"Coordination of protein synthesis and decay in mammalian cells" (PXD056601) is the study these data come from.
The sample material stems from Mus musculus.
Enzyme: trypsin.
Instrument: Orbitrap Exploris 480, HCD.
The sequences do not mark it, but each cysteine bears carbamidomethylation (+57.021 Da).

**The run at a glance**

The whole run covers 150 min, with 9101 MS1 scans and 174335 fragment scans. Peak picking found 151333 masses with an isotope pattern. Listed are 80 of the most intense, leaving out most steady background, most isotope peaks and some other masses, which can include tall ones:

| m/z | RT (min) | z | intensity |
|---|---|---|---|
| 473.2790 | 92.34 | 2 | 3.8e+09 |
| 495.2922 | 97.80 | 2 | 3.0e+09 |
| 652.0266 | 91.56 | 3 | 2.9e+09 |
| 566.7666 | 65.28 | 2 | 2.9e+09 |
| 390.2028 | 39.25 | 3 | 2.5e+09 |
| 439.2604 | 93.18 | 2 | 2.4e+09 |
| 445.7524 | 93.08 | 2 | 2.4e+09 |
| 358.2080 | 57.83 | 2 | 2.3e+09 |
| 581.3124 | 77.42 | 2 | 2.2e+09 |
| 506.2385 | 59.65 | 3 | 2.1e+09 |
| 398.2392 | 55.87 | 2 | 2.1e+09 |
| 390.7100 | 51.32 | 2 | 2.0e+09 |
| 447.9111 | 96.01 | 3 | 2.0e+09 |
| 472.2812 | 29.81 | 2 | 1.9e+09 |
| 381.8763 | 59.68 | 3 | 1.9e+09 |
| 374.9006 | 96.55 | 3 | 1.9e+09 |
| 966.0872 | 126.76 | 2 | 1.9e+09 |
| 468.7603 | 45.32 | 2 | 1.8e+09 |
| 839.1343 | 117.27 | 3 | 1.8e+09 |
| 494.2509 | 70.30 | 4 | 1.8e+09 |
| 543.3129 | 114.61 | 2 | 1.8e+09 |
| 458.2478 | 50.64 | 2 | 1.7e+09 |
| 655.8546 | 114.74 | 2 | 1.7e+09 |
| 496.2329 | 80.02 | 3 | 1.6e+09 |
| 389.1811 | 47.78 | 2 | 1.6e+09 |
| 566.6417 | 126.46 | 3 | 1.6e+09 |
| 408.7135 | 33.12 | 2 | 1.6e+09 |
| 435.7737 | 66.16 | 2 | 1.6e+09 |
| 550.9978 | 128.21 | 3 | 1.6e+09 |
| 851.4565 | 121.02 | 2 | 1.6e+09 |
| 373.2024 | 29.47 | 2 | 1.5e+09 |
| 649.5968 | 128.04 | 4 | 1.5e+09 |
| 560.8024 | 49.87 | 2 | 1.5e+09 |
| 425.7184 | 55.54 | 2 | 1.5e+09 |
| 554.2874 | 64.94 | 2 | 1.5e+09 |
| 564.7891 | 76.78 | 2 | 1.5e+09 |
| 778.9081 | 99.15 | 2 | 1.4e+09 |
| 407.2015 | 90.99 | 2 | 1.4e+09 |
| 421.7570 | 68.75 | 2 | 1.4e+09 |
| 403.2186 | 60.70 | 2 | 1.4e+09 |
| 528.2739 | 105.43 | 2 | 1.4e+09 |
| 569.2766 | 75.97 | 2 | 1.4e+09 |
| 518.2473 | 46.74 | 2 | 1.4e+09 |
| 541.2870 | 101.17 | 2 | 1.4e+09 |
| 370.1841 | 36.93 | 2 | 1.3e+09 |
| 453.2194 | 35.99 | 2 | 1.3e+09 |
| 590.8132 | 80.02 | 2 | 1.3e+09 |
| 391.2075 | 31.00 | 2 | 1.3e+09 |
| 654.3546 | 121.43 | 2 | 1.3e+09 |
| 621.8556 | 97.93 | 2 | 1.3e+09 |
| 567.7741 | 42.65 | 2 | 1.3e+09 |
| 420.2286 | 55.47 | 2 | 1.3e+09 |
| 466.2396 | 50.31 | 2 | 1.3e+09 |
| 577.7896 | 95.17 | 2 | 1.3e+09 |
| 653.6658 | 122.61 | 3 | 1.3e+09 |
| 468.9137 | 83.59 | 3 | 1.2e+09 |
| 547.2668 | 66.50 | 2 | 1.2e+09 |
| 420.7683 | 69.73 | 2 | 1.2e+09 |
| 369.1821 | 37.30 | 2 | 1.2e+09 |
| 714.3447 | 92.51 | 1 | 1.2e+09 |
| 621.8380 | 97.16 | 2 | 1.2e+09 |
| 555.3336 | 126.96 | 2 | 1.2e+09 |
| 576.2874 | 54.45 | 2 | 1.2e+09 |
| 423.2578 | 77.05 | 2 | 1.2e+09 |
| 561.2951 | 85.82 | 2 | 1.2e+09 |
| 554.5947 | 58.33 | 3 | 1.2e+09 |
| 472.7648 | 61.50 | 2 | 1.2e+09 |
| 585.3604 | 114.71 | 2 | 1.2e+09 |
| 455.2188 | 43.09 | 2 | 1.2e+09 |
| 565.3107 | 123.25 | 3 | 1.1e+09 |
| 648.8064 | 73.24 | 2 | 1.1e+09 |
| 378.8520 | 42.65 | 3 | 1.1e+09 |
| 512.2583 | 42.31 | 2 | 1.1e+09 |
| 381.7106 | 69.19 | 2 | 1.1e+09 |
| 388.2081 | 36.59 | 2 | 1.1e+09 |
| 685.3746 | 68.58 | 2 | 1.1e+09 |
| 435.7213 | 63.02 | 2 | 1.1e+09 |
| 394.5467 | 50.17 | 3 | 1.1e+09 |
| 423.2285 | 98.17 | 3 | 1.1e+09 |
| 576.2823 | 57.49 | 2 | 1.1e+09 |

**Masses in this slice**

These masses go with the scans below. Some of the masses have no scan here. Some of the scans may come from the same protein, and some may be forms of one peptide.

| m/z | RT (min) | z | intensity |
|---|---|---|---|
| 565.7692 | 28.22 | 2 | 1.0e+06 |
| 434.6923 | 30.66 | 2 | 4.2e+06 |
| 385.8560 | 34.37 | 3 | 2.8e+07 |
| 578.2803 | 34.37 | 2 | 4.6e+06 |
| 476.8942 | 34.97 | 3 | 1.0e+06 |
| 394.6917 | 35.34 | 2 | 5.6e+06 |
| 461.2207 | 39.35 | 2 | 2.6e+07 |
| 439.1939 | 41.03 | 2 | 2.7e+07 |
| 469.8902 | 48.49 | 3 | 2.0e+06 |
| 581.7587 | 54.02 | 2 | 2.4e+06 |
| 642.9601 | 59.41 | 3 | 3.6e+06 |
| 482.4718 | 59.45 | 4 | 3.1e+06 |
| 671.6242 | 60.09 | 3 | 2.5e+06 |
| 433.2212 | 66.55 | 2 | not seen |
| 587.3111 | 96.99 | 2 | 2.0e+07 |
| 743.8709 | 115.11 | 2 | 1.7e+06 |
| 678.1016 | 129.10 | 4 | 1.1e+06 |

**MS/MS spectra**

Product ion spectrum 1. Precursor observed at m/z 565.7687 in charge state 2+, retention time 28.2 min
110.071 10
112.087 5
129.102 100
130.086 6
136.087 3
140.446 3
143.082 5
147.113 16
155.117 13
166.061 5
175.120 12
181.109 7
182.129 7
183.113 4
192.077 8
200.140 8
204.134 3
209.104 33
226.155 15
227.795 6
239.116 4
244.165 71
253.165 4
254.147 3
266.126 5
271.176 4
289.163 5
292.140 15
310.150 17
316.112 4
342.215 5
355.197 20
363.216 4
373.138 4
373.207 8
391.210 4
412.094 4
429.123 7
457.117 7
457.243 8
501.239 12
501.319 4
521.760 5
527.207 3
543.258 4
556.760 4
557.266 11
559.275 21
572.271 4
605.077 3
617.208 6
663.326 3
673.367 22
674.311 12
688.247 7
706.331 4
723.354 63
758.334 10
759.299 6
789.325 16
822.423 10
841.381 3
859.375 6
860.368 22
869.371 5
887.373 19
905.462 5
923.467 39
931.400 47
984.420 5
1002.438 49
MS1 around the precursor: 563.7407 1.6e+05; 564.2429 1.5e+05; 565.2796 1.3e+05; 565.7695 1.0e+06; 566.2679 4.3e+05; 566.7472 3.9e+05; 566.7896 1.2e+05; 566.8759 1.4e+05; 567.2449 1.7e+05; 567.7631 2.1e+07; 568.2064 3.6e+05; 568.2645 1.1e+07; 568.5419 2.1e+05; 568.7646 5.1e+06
Match: KAAADDGEEPK
How sure: 99%
Peak labels: y1-H2O 129.102; y1-NH3 130.086; internal AA 143.082; y1 147.113; b2-H2O 182.129; b2-NH3 183.113; b2 200.140; y2-H2O 226.155; y2 244.165; b3-H2O 253.165; b3-NH3 254.147; b3 271.176; internal GEE 316.112; b4 342.215; y3-H2O 355.197; internal AADD 373.138; y3 373.207; b5 457.243; precursor-H2O²⁺ 556.760; precursor-NH3²⁺ 557.266; y5 559.275; b6 572.271; y6 674.311; b8 758.334; y7 789.325; a9 859.375; y8 860.368; b9-H2O 869.371; b9 887.373; y9 931.400; b10 984.420; y10 1002.438

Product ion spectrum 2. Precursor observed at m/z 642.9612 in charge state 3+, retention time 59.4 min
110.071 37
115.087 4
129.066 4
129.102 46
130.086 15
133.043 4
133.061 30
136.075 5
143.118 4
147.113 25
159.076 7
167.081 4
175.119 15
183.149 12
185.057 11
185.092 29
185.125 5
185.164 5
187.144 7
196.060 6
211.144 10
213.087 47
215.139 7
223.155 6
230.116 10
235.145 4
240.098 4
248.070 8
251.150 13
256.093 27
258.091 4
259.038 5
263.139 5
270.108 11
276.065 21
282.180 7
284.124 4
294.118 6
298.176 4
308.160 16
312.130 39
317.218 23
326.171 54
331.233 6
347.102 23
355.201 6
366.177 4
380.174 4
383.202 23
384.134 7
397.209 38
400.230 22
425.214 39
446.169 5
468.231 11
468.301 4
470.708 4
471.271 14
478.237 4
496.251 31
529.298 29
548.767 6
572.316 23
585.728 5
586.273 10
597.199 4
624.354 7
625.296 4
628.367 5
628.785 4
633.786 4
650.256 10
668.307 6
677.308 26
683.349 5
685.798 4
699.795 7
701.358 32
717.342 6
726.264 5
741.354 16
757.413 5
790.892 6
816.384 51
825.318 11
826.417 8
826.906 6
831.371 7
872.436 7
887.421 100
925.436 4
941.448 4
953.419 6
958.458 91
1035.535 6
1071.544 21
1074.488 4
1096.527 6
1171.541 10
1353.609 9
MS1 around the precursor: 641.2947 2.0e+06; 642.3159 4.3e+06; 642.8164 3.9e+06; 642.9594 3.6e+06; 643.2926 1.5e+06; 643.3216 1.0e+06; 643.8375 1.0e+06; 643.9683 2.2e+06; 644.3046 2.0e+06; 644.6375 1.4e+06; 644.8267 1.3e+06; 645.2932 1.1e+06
Match: DCAVKPCHSDEVPDGIK
How sure: 99%
Peak labels: immonium H 110.071; y1-H2O 129.102; y1-NH3 130.086; immonium C(cam) 133.043; y1 147.113; a2 248.070; internal PDG 270.108; b2 276.065; y3 317.218; b3 347.102; b4 446.169; y5 529.298; y10²⁺ 548.767; y6 628.367; y11²⁺ 628.785; b11²⁺ 650.256; y12-H2O²⁺ 668.307; y12²⁺ 677.308; b12²⁺ 699.795; y13²⁺ 741.354; y7 757.413; y14²⁺ 790.892; y15²⁺ 826.417; y8 872.436; y9-H2O 941.448; y10 1096.527; y12 1353.609
Probably co-isolated: DPLAADETAPQR (2+), giving y1 175.119; b2 213.087; b3 326.171; b4 397.209; y3 400.230; y5 572.316; y6 701.358; y7 816.384; y8 887.421; y9 958.458; y10 1071.544

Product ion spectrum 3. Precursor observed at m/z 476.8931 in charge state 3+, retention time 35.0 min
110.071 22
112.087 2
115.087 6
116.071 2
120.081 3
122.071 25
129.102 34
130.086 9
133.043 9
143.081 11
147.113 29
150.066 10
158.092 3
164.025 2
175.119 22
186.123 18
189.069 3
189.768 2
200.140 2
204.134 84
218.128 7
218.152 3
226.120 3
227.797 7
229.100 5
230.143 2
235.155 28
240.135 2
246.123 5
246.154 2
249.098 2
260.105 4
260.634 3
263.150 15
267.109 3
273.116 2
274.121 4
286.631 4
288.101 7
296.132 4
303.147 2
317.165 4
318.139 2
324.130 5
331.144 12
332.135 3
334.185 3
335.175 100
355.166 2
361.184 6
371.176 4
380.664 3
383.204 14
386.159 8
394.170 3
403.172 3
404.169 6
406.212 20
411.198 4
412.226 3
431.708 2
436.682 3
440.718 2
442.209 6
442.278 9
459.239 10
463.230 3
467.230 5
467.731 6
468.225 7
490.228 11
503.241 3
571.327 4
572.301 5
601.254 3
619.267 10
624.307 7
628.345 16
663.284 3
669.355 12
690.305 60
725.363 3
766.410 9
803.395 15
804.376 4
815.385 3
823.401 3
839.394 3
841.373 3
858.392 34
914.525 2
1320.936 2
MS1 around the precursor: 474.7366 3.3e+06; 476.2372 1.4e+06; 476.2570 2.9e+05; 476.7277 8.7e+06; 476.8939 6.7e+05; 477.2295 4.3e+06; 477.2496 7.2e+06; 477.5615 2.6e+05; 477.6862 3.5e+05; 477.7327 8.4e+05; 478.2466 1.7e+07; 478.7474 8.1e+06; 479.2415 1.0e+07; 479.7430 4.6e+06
Match: HEHVCPPPQEAK
How sure: 90%
Peak labels: immonium H 110.071; y1-H2O 129.102; y1-NH3 130.086; immonium C(cam) 133.043; y1 147.113; y2-H2O 200.140; y2 218.152; b2-H2O 249.098; b2 267.109; b5²⁺ 332.135; b6²⁺ 380.664; b3-H2O 386.159; b3 404.169; b4 503.241; y5 572.301; y6 669.355; y7 766.410

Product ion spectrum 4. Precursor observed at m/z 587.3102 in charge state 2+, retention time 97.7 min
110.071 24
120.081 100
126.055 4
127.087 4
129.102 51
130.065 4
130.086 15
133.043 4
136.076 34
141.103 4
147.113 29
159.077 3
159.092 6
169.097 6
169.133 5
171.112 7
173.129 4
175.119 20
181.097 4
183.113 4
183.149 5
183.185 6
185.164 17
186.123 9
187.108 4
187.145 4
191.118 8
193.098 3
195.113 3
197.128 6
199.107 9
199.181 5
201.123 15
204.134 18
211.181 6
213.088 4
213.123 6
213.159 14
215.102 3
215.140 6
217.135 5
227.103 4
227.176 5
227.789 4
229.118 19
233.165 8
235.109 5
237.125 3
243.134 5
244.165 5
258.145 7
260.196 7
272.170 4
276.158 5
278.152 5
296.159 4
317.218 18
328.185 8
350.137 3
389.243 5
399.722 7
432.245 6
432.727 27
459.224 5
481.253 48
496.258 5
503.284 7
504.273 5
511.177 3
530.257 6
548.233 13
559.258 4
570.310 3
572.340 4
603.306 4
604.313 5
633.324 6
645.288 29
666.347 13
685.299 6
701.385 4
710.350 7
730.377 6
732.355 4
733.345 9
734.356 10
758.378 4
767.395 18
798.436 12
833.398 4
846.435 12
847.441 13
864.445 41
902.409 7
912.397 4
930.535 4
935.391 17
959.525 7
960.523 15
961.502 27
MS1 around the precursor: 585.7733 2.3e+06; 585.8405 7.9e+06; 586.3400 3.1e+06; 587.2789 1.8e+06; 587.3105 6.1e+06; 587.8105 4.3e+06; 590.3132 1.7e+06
Match: LDFPELQSPK
How sure: 80%
Peak labels: immonium F 120.081; y1-H2O 129.102; y1-NH3 130.086; y1 147.113; a2 201.123; b2 229.118; y2 244.165; y7²⁺ 399.722; y5 572.340; y6 701.385; y7 798.436

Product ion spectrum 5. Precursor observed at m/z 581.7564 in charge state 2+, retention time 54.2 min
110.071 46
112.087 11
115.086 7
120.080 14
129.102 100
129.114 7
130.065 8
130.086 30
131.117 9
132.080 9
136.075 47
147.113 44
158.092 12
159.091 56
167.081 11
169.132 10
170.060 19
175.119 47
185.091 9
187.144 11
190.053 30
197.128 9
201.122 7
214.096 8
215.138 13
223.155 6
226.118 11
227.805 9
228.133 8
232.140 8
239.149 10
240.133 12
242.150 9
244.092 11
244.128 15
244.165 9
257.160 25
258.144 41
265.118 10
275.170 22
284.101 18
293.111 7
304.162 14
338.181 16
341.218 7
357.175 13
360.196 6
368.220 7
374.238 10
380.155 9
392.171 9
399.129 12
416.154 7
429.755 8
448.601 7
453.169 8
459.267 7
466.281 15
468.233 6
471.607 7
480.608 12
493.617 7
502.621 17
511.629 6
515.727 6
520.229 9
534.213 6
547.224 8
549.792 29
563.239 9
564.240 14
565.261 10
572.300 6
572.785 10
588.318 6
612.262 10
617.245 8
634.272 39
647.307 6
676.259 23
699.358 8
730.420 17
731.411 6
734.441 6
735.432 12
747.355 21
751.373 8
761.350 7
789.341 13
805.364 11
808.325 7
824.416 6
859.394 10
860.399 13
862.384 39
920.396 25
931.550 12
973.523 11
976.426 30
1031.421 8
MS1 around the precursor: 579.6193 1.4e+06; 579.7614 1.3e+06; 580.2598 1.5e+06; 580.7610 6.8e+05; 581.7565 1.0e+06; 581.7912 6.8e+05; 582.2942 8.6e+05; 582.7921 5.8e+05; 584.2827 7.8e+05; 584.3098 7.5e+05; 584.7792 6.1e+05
Match: WNDINQCGR
How sure: 99%
Peak labels: immonium R-NH3 112.087; immonium R 129.114; y1-NH3 158.092; immonium W 159.091; y1 175.119; y2 232.140; b2-NH3 284.101; y3 392.171; b3-NH3 399.129; b3 416.154; y4 520.229; y5-NH3 617.245; y5 634.272; y6 747.355; y7 862.384; y8 976.426

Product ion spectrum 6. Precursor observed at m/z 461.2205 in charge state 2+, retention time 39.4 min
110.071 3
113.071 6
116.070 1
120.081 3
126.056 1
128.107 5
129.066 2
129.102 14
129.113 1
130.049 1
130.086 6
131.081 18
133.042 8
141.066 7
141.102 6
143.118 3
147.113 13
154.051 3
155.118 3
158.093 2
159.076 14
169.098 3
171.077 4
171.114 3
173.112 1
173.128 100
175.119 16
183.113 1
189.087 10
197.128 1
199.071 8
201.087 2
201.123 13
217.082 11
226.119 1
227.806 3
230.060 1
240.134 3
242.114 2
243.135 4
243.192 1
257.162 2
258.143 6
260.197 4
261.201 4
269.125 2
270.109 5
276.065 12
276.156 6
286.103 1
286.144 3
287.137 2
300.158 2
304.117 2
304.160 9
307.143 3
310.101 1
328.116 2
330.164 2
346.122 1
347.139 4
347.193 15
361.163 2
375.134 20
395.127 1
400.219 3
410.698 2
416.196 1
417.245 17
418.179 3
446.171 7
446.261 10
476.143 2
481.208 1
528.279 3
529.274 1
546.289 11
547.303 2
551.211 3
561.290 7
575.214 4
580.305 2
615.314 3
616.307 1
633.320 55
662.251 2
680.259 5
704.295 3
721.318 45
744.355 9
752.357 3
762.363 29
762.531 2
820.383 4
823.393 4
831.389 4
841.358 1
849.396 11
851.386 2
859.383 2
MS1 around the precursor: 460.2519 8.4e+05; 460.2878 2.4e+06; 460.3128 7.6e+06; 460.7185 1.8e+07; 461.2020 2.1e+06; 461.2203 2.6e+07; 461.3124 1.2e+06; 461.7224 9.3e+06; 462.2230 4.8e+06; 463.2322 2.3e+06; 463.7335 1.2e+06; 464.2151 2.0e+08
Match: TVCDVAEK
How sure: 99%
Peak labels: y1-H2O 129.102; y1-NH3 130.086; immonium C(cam) 133.042; y1 147.113; a2 173.128; b2-H2O 183.113; b2 201.123; y2-H2O 258.143; y2 276.156; internal VAE 300.158; y3-NH3 330.164; y3 347.193; y6²⁺ 361.163; internal VCD 375.134; y7²⁺ 410.698; internal CDVA 446.171; y4 446.261; y5 561.290; y6-NH3 704.295; y6 721.318; y7 820.383

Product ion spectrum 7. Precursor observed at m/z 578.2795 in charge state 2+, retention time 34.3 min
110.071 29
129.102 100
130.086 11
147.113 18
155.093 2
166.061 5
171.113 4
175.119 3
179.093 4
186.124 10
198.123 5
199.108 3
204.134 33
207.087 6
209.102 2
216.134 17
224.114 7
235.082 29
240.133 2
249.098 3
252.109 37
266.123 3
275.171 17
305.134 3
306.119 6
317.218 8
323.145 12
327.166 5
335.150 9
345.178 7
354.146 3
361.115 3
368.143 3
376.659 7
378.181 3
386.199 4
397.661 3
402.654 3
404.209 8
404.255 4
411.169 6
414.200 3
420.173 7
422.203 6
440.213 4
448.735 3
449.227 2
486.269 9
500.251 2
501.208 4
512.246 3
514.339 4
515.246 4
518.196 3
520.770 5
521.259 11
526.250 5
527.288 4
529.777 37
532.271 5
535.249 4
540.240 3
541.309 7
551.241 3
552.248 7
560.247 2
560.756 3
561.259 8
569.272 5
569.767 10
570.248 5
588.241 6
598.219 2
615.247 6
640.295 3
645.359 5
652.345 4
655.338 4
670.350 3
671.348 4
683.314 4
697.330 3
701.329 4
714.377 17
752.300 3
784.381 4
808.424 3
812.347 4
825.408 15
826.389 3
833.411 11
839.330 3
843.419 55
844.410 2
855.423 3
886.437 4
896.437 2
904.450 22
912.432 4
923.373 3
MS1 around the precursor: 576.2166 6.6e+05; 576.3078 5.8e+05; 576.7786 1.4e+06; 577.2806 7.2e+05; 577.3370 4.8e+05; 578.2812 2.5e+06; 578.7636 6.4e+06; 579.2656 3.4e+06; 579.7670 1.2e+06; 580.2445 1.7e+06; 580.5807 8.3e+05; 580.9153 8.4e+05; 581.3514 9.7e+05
Match: NHAYEHSLGK
How sure: 99%
Peak labels: immonium H 110.071; y1-H2O 129.102; y1-NH3 130.086; y1 147.113; y2-H2O 186.124; y2 204.134; a2 224.114; b2-NH3 235.082; b2 252.109; b3-H2O 305.134; b3-NH3 306.119; y3 317.218; b3 323.145; y6-NH3²⁺ 327.166; b6-NH3²⁺ 368.143; b6²⁺ 376.659; y4 404.255; b7-H2O²⁺ 411.169; b7²⁺ 420.173; internal HAYE 501.208; y9-H2O²⁺ 512.246; y9²⁺ 521.259; y5 541.309; precursor-H2O²⁺ 569.272; precursor-NH3²⁺ 569.767; b5-NH3 598.219; b5 615.247; y6-H2O 652.345; y6 670.350; b6 752.300; y7 833.411; b7 839.330; y8-H2O 886.437; y8 904.450

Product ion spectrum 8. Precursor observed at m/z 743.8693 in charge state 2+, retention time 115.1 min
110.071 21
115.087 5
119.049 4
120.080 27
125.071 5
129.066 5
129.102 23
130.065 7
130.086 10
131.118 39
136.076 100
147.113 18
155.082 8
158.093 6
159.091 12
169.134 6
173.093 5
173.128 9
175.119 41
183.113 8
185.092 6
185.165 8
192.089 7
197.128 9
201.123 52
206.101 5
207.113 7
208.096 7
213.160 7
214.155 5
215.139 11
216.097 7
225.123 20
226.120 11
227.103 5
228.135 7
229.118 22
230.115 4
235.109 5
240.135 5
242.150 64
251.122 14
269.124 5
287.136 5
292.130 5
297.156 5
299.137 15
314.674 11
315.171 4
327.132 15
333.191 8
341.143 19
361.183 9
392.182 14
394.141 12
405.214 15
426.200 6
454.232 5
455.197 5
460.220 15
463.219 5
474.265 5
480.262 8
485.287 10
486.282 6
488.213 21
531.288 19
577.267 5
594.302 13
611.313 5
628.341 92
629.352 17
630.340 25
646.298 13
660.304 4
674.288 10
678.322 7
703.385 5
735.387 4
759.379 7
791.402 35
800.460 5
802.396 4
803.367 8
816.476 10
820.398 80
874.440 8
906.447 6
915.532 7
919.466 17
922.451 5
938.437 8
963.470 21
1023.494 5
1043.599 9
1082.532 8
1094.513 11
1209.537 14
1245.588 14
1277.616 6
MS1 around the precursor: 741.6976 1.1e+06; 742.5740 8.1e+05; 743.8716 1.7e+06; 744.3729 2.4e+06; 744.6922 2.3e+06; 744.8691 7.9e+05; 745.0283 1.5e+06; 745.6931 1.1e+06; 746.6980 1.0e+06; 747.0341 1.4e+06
Match: LQYYVPENFWK
How sure: 99%
Peak labels: immonium F 120.080; y1-H2O 129.102; y1-NH3 130.086; immonium Y 136.076; y1 147.113; immonium W 159.091; a2 214.155; b2-NH3 225.123; b2 242.150; y2 333.191; internal PEN 341.143; b3 405.214; internal YYV 426.200; y3 480.262; internal PENF 488.213; y4 594.302; internal PENFW 674.288; y10-H2O²⁺ 678.322; y6-NH3 803.367; y6 820.398; y7 919.466; y8 1082.532; y9 1245.588
Probably co-isolated: DLYANTVLSGGTTM(ox)YPGIADR (3+), giving y1 175.119; b2 229.118; y3 361.183; b3 392.182; b4 463.219; y4 474.265; y5 531.288; y6 628.341; y7 791.402; y8 938.437

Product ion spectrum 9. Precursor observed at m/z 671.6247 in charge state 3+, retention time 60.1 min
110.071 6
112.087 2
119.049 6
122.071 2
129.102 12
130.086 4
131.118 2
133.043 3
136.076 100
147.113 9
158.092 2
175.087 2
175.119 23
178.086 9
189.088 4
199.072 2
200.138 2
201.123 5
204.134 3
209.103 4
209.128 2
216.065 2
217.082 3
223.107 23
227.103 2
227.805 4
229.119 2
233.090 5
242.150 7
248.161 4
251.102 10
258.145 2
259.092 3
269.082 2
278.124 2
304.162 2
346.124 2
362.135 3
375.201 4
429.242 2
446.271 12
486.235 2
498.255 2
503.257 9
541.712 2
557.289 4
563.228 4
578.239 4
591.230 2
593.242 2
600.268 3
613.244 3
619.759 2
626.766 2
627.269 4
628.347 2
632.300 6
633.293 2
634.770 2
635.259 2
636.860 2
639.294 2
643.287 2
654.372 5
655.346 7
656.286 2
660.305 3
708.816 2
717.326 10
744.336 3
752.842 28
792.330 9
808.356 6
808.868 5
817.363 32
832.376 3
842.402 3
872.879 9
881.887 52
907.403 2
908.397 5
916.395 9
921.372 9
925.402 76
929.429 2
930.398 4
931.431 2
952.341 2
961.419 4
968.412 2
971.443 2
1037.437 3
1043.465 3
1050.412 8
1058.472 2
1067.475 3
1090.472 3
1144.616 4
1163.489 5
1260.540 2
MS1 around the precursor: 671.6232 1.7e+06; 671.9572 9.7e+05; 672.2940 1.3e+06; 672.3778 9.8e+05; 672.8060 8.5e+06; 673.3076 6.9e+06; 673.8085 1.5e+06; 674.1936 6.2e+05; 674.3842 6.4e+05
Match: YSEEANRIEECEQAER
How sure: 99%
Peak labels: immonium R-NH3 112.087; immonium C(cam) 133.043; immonium Y 136.076; y1-NH3 158.092; y1 175.119; internal SE-CO 189.088; internal SE-H2O 199.072; internal SE 217.082; a2 223.107; b2-H2O 233.090; b2 251.102; internal EE 259.092; y2 304.162; internal SEE 346.124; b3-H2O 362.135; y3 375.201; y4-NH3 486.235; y4 503.257; y5 632.300; y10²⁺ 660.305; y11-NH3²⁺ 708.816; y11²⁺ 717.326; y12-NH3²⁺ 744.336; y12²⁺ 752.842; y6 792.330; y13-H2O²⁺ 808.356; y13²⁺ 817.363; y14-H2O²⁺ 872.879; y14²⁺ 881.887; y15-H2O²⁺ 916.395; y7 921.372; y15²⁺ 925.402; y8 1050.412; y9 1163.489

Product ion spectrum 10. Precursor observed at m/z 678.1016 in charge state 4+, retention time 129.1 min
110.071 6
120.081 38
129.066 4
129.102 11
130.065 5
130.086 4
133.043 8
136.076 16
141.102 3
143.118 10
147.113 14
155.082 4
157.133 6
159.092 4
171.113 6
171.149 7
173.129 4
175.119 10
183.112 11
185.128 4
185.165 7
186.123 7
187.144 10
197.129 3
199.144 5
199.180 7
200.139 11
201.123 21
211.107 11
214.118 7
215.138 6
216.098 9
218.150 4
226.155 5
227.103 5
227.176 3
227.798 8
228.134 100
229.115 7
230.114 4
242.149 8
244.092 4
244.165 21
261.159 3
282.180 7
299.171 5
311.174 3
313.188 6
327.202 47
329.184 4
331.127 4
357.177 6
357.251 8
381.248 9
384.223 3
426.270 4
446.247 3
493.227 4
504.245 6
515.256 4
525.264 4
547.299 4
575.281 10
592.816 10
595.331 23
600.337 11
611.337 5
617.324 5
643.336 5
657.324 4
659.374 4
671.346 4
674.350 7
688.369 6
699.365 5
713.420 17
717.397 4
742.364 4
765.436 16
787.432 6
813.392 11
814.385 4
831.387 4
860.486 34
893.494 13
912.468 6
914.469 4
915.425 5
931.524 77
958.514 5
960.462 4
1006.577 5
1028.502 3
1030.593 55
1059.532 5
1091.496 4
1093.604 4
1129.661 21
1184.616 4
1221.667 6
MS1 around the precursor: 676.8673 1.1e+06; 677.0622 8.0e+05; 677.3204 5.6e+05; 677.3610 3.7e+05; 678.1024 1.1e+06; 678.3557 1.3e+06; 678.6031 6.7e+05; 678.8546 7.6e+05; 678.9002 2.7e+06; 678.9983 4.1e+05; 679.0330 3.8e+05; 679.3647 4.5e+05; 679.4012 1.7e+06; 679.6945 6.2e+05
Match: DITQQLQSMCVALGASIQGLPSHVR
How sure: 90%
Peak labels: immonium H 110.071; immonium C(cam) 133.043; y1 175.119; a2 201.123; b2-H2O 211.107; b2 229.115; y5 595.331; y12²⁺ 611.337; b6 699.365; y7 765.436; y8 893.494; y9 1006.577; y10 1093.604; y12 1221.667
Probably co-isolated: LNVVAFLNELPK (2+), giving y1 147.113; b2 228.134; y2 244.165; b3 327.202; y3 357.251; b4 426.270; y5 600.337; y6 713.420; y7 860.486; y8 931.524; y9 1030.593; y10 1129.661

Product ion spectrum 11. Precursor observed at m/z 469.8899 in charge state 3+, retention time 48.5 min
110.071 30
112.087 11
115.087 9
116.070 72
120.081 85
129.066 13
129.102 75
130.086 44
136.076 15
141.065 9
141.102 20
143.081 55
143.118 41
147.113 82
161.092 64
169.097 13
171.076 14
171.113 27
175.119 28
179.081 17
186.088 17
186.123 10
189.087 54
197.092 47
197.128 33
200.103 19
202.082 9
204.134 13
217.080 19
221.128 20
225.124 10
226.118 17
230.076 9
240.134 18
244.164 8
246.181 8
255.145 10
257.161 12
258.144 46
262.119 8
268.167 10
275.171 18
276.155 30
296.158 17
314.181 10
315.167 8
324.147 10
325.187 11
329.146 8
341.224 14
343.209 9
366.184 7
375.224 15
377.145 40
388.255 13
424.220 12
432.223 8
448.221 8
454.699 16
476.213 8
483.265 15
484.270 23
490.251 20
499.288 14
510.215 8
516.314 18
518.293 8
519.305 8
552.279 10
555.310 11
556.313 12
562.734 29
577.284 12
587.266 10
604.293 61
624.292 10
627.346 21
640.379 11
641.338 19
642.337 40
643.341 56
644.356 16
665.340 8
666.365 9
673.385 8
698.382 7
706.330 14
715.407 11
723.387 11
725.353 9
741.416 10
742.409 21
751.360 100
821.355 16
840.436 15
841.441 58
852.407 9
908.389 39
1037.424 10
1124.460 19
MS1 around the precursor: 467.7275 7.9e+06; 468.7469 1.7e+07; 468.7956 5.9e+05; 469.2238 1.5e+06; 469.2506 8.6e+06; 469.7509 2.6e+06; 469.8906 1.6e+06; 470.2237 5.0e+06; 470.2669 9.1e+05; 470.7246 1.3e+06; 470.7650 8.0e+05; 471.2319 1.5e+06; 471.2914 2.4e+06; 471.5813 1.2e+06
Match: LGLSESDENCKR
How sure: 90%
Peak labels: immonium R-NH3 112.087; a2 143.118; b2 171.113; y1 175.119; y7²⁺ 454.699; y8-H2O²⁺ 510.215; y9²⁺ 562.734; y4 577.284; y5 706.330; y6 821.355; y7 908.389; y8 1037.424; y9 1124.460

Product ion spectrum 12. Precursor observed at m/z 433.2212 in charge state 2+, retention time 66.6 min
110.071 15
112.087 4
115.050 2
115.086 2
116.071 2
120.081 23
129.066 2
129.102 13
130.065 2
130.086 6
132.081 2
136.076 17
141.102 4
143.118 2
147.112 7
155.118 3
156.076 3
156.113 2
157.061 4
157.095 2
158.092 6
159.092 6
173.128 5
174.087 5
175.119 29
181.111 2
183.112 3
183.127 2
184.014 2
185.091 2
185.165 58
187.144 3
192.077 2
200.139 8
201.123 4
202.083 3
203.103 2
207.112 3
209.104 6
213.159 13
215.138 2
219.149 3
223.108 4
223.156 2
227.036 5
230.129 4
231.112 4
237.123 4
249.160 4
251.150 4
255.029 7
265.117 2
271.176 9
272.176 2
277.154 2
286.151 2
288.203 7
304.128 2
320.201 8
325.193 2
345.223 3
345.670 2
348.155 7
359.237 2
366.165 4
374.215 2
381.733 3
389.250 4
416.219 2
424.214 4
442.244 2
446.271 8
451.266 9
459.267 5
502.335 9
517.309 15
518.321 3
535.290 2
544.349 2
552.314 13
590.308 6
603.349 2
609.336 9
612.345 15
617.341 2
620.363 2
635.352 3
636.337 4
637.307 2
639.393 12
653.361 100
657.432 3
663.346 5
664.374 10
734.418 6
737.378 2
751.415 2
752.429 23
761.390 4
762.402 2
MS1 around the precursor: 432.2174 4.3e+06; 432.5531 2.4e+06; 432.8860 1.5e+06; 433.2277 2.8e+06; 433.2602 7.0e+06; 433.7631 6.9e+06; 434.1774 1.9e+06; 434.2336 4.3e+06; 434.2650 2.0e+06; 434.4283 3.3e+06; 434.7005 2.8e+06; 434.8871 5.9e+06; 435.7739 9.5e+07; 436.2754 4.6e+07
Match: QFMNGIR
How sure: 90%
Peak labels: immonium R-NH3 112.087; immonium F 120.081; y1-NH3 158.092; y1 175.119; y2-NH3 271.176; y2 288.203; y3 345.223; precursor-H2O²⁺ 424.214; y4-NH3 442.244; y4 459.267; y5 590.308; y6 737.378
Probably co-isolated: NSFASALR (2+), giving b2 202.083; y3 359.237; y4 446.271; y5 517.309; y6 664.374

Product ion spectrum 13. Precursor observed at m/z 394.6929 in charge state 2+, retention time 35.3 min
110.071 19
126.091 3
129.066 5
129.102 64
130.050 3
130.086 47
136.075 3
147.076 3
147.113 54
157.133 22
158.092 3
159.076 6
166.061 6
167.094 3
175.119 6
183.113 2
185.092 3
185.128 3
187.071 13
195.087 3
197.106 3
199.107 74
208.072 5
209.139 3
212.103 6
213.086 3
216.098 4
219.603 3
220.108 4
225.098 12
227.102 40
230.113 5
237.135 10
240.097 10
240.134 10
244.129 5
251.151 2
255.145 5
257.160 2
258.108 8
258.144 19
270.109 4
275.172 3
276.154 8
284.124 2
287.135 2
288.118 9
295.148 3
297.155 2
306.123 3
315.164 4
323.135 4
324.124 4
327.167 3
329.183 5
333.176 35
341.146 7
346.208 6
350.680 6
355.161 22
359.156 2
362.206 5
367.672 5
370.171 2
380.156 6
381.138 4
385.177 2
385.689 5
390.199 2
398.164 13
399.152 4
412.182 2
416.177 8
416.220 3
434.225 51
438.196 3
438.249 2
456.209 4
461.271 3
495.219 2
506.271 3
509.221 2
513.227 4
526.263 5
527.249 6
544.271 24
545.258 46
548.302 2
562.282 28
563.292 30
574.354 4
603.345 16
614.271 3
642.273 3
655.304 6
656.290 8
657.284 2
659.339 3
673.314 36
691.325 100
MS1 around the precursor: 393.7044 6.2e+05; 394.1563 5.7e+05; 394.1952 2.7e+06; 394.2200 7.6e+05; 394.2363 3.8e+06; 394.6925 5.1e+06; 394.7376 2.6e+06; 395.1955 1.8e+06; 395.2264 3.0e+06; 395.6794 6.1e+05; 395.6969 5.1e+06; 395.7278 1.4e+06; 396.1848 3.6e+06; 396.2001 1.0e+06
Match: EPQGTEK
How sure: 50%
Other candidates: EPQGETK (15%)
Peak labels, taking the likeliest candidate: y1-H2O 129.102; y1-NH3 130.086; y1 147.113; internal GT 159.076; a2 199.107; b2 227.102; y2-H2O 258.144; internal GTE-H2O 270.109; y2 276.154; internal QGT 287.135; internal GTE 288.118; a3 327.167; b3 355.161; precursor-H2O²⁺ 385.689; b4 412.182; internal QGTE 416.177; y4 434.225; b5-H2O 495.219; b5 513.227; y5-H2O 544.271; y5-NH3 545.258; y5 562.282; b6 642.273; y6 659.339

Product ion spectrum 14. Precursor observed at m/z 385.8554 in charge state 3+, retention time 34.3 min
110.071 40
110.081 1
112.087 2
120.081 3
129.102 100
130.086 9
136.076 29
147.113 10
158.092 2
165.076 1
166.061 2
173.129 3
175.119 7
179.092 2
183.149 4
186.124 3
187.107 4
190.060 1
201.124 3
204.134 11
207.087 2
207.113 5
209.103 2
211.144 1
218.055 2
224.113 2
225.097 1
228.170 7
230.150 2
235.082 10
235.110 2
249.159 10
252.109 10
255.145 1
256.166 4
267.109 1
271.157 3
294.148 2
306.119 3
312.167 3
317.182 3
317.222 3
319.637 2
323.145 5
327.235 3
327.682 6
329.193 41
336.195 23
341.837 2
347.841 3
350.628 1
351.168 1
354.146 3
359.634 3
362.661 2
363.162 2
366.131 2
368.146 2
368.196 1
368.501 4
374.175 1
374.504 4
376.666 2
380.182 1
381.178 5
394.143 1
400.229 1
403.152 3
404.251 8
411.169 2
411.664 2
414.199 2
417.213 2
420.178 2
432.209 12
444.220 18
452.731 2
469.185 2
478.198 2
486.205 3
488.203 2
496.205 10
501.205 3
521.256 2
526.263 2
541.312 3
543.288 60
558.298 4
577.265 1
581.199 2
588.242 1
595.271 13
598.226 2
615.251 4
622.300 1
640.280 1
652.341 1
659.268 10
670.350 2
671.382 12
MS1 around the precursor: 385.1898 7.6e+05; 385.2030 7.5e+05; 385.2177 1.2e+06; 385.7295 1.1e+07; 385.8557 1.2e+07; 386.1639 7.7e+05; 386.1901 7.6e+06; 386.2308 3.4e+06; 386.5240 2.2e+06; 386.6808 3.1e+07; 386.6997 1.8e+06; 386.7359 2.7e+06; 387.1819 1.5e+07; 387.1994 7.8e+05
Same neutral mass as scan 7, in a different charge state and at about the same time. Recurring here: that scan's b7²⁺, y1, y2, y3, y4, y5, y6 and y9²⁺.
Match: NHAYEHSLGK
How sure: 99%
Peak labels: immonium H 110.071; y1-H2O 129.102; y1-NH3 130.086; immonium Y 136.076; y1 147.113; y2-H2O 186.124; y2-NH3 187.107; y2 204.134; a2 224.113; b2-NH3 235.082; b2 252.109; y5²⁺ 271.157; b3-NH3 306.119; y3 317.222; b3 323.145; y9³⁺ 347.841; b6-NH3²⁺ 368.146; b6²⁺ 376.666; precursor-NH3³⁺ 380.182; y4 404.251; b7-H2O²⁺ 411.169; b7-NH3²⁺ 411.664; y7²⁺ 417.213; b7²⁺ 420.178; y8-NH3²⁺ 444.220; y8²⁺ 452.731; b4-NH3 469.185; b4 486.205; internal HAYE 501.205; y9²⁺ 521.256; y5 541.312; b5-NH3 598.226; b5 615.251; y6-H2O 652.341; y6 670.350

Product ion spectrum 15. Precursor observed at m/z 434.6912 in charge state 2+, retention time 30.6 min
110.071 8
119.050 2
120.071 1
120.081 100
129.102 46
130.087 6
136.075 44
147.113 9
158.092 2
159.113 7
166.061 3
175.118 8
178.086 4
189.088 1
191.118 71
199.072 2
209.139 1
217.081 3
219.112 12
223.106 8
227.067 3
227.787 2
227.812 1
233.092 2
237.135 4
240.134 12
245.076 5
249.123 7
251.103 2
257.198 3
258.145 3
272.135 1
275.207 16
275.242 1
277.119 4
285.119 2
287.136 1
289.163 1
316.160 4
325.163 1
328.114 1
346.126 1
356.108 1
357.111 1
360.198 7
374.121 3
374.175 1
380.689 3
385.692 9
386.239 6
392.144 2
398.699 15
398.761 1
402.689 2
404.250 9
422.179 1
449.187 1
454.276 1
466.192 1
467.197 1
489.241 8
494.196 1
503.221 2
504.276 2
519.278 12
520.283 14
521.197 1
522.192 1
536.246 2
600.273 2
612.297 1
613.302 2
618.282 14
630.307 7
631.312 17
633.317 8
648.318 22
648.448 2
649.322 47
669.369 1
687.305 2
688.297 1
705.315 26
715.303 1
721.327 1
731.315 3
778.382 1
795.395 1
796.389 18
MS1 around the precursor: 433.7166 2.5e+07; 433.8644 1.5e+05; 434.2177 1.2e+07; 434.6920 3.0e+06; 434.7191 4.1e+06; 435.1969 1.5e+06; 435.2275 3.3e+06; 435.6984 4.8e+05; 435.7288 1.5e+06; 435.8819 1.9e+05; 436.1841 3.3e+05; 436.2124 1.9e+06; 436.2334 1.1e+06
Match: YSEEANR
How sure: 99%
Peak labels: immonium Y 136.075; y1-NH3 158.092; y1 175.118; a2 223.106; b2-H2O 233.092; b2 251.103; y2-NH3 272.135; y2 289.163; y3 360.198; y4 489.241; y5-H2O 600.273; y5 618.282; y6-H2O 687.305; y6 705.315

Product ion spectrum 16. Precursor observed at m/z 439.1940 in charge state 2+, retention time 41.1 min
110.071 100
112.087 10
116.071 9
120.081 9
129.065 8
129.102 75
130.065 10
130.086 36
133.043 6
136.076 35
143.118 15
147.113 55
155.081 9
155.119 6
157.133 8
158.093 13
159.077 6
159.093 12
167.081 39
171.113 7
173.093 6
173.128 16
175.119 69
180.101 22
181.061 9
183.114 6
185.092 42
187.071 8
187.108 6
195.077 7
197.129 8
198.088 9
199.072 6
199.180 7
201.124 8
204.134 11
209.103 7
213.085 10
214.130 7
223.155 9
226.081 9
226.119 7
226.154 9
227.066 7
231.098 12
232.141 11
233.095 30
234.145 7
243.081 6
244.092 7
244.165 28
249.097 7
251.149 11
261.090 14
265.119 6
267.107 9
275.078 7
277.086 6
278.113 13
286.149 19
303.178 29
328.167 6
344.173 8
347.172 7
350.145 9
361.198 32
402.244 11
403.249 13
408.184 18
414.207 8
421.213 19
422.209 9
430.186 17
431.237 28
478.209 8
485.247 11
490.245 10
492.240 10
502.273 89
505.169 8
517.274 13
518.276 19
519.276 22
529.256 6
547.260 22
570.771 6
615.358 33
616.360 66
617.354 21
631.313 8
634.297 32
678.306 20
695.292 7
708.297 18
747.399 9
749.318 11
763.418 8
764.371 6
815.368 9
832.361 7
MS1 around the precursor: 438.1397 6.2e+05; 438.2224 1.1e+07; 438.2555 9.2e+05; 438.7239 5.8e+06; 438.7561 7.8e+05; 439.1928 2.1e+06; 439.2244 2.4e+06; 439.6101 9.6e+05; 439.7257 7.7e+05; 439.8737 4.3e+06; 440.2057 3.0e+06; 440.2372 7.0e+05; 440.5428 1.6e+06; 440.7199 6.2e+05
Match: QDSGEWR
How sure: 99%
Peak labels: immonium R-NH3 112.087; y1-NH3 158.093; immonium W 159.093; y1 175.119; b2-H2O 226.081; b2-NH3 227.066; b2 244.092; y2-NH3 344.173; y2 361.198; precursor-H2O²⁺ 430.186; y3 490.245; y4-H2O 529.256; y4 547.260; y5 634.297; y6 749.318

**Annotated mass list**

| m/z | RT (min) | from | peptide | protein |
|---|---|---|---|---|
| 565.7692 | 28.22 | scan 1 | KAAADDGEEPK | Apex1 |
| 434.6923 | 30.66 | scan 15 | YSEEANR | Ero1a |
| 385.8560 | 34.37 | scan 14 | NHAYEHSLGK | Plin3 |
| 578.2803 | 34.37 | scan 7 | NHAYEHSLGK | Plin3 |
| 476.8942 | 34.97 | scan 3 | HEHVCPPPQEAK | Secisbp2 |
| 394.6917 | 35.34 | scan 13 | EPQGTEK (uncertain) | - |
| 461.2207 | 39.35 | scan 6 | TVCDVAEK | Plin3 |
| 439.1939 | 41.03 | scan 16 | QDSGEWR | Pgm2 |
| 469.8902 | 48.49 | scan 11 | LGLSESDENCKR | Usp24 |
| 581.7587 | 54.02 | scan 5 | WNDINQCGR | Ero1a |
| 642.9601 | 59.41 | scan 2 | DCAVKPCHSDEVPDGIK | Ero1a |
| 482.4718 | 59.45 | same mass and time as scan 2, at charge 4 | DCAVKPCHSDEVPDGIK | Ero1a |
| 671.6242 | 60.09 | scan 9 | YSEEANRIEECEQAER | Ero1a |
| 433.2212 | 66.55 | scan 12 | QFMNGIR | Acap2 |
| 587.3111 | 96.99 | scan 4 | LDFPELQSPK (uncertain) | Secisbp2, if the peptide is right |
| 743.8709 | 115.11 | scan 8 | LQYYVPENFWK | Usp24 |
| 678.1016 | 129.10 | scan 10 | DITQQLQSMCVALGASIQGLPSHVR | Plin3 |

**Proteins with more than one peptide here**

- Scans 2, 5, 9 and 15: 4 peptides of ERO1-like protein alpha (Ero1a, Q8R180). These scans cover residues 88-96, 98-114 and 120-135 of its 464 residues.
- Scans 6, 7, 10 and 14: 3 peptides of Perilipin-3 (Plin3, Q9DBG5). These scans cover residues 58-65, 252-261 and 336-360 of its 437 residues.
- Scans 8 and 11: 2 peptides of Ubiquitin carboxyl-terminal hydrolase 24 (Usp24, B1AY13). These scans cover residues 160-171 and 1744-1754 of its 2617 residues.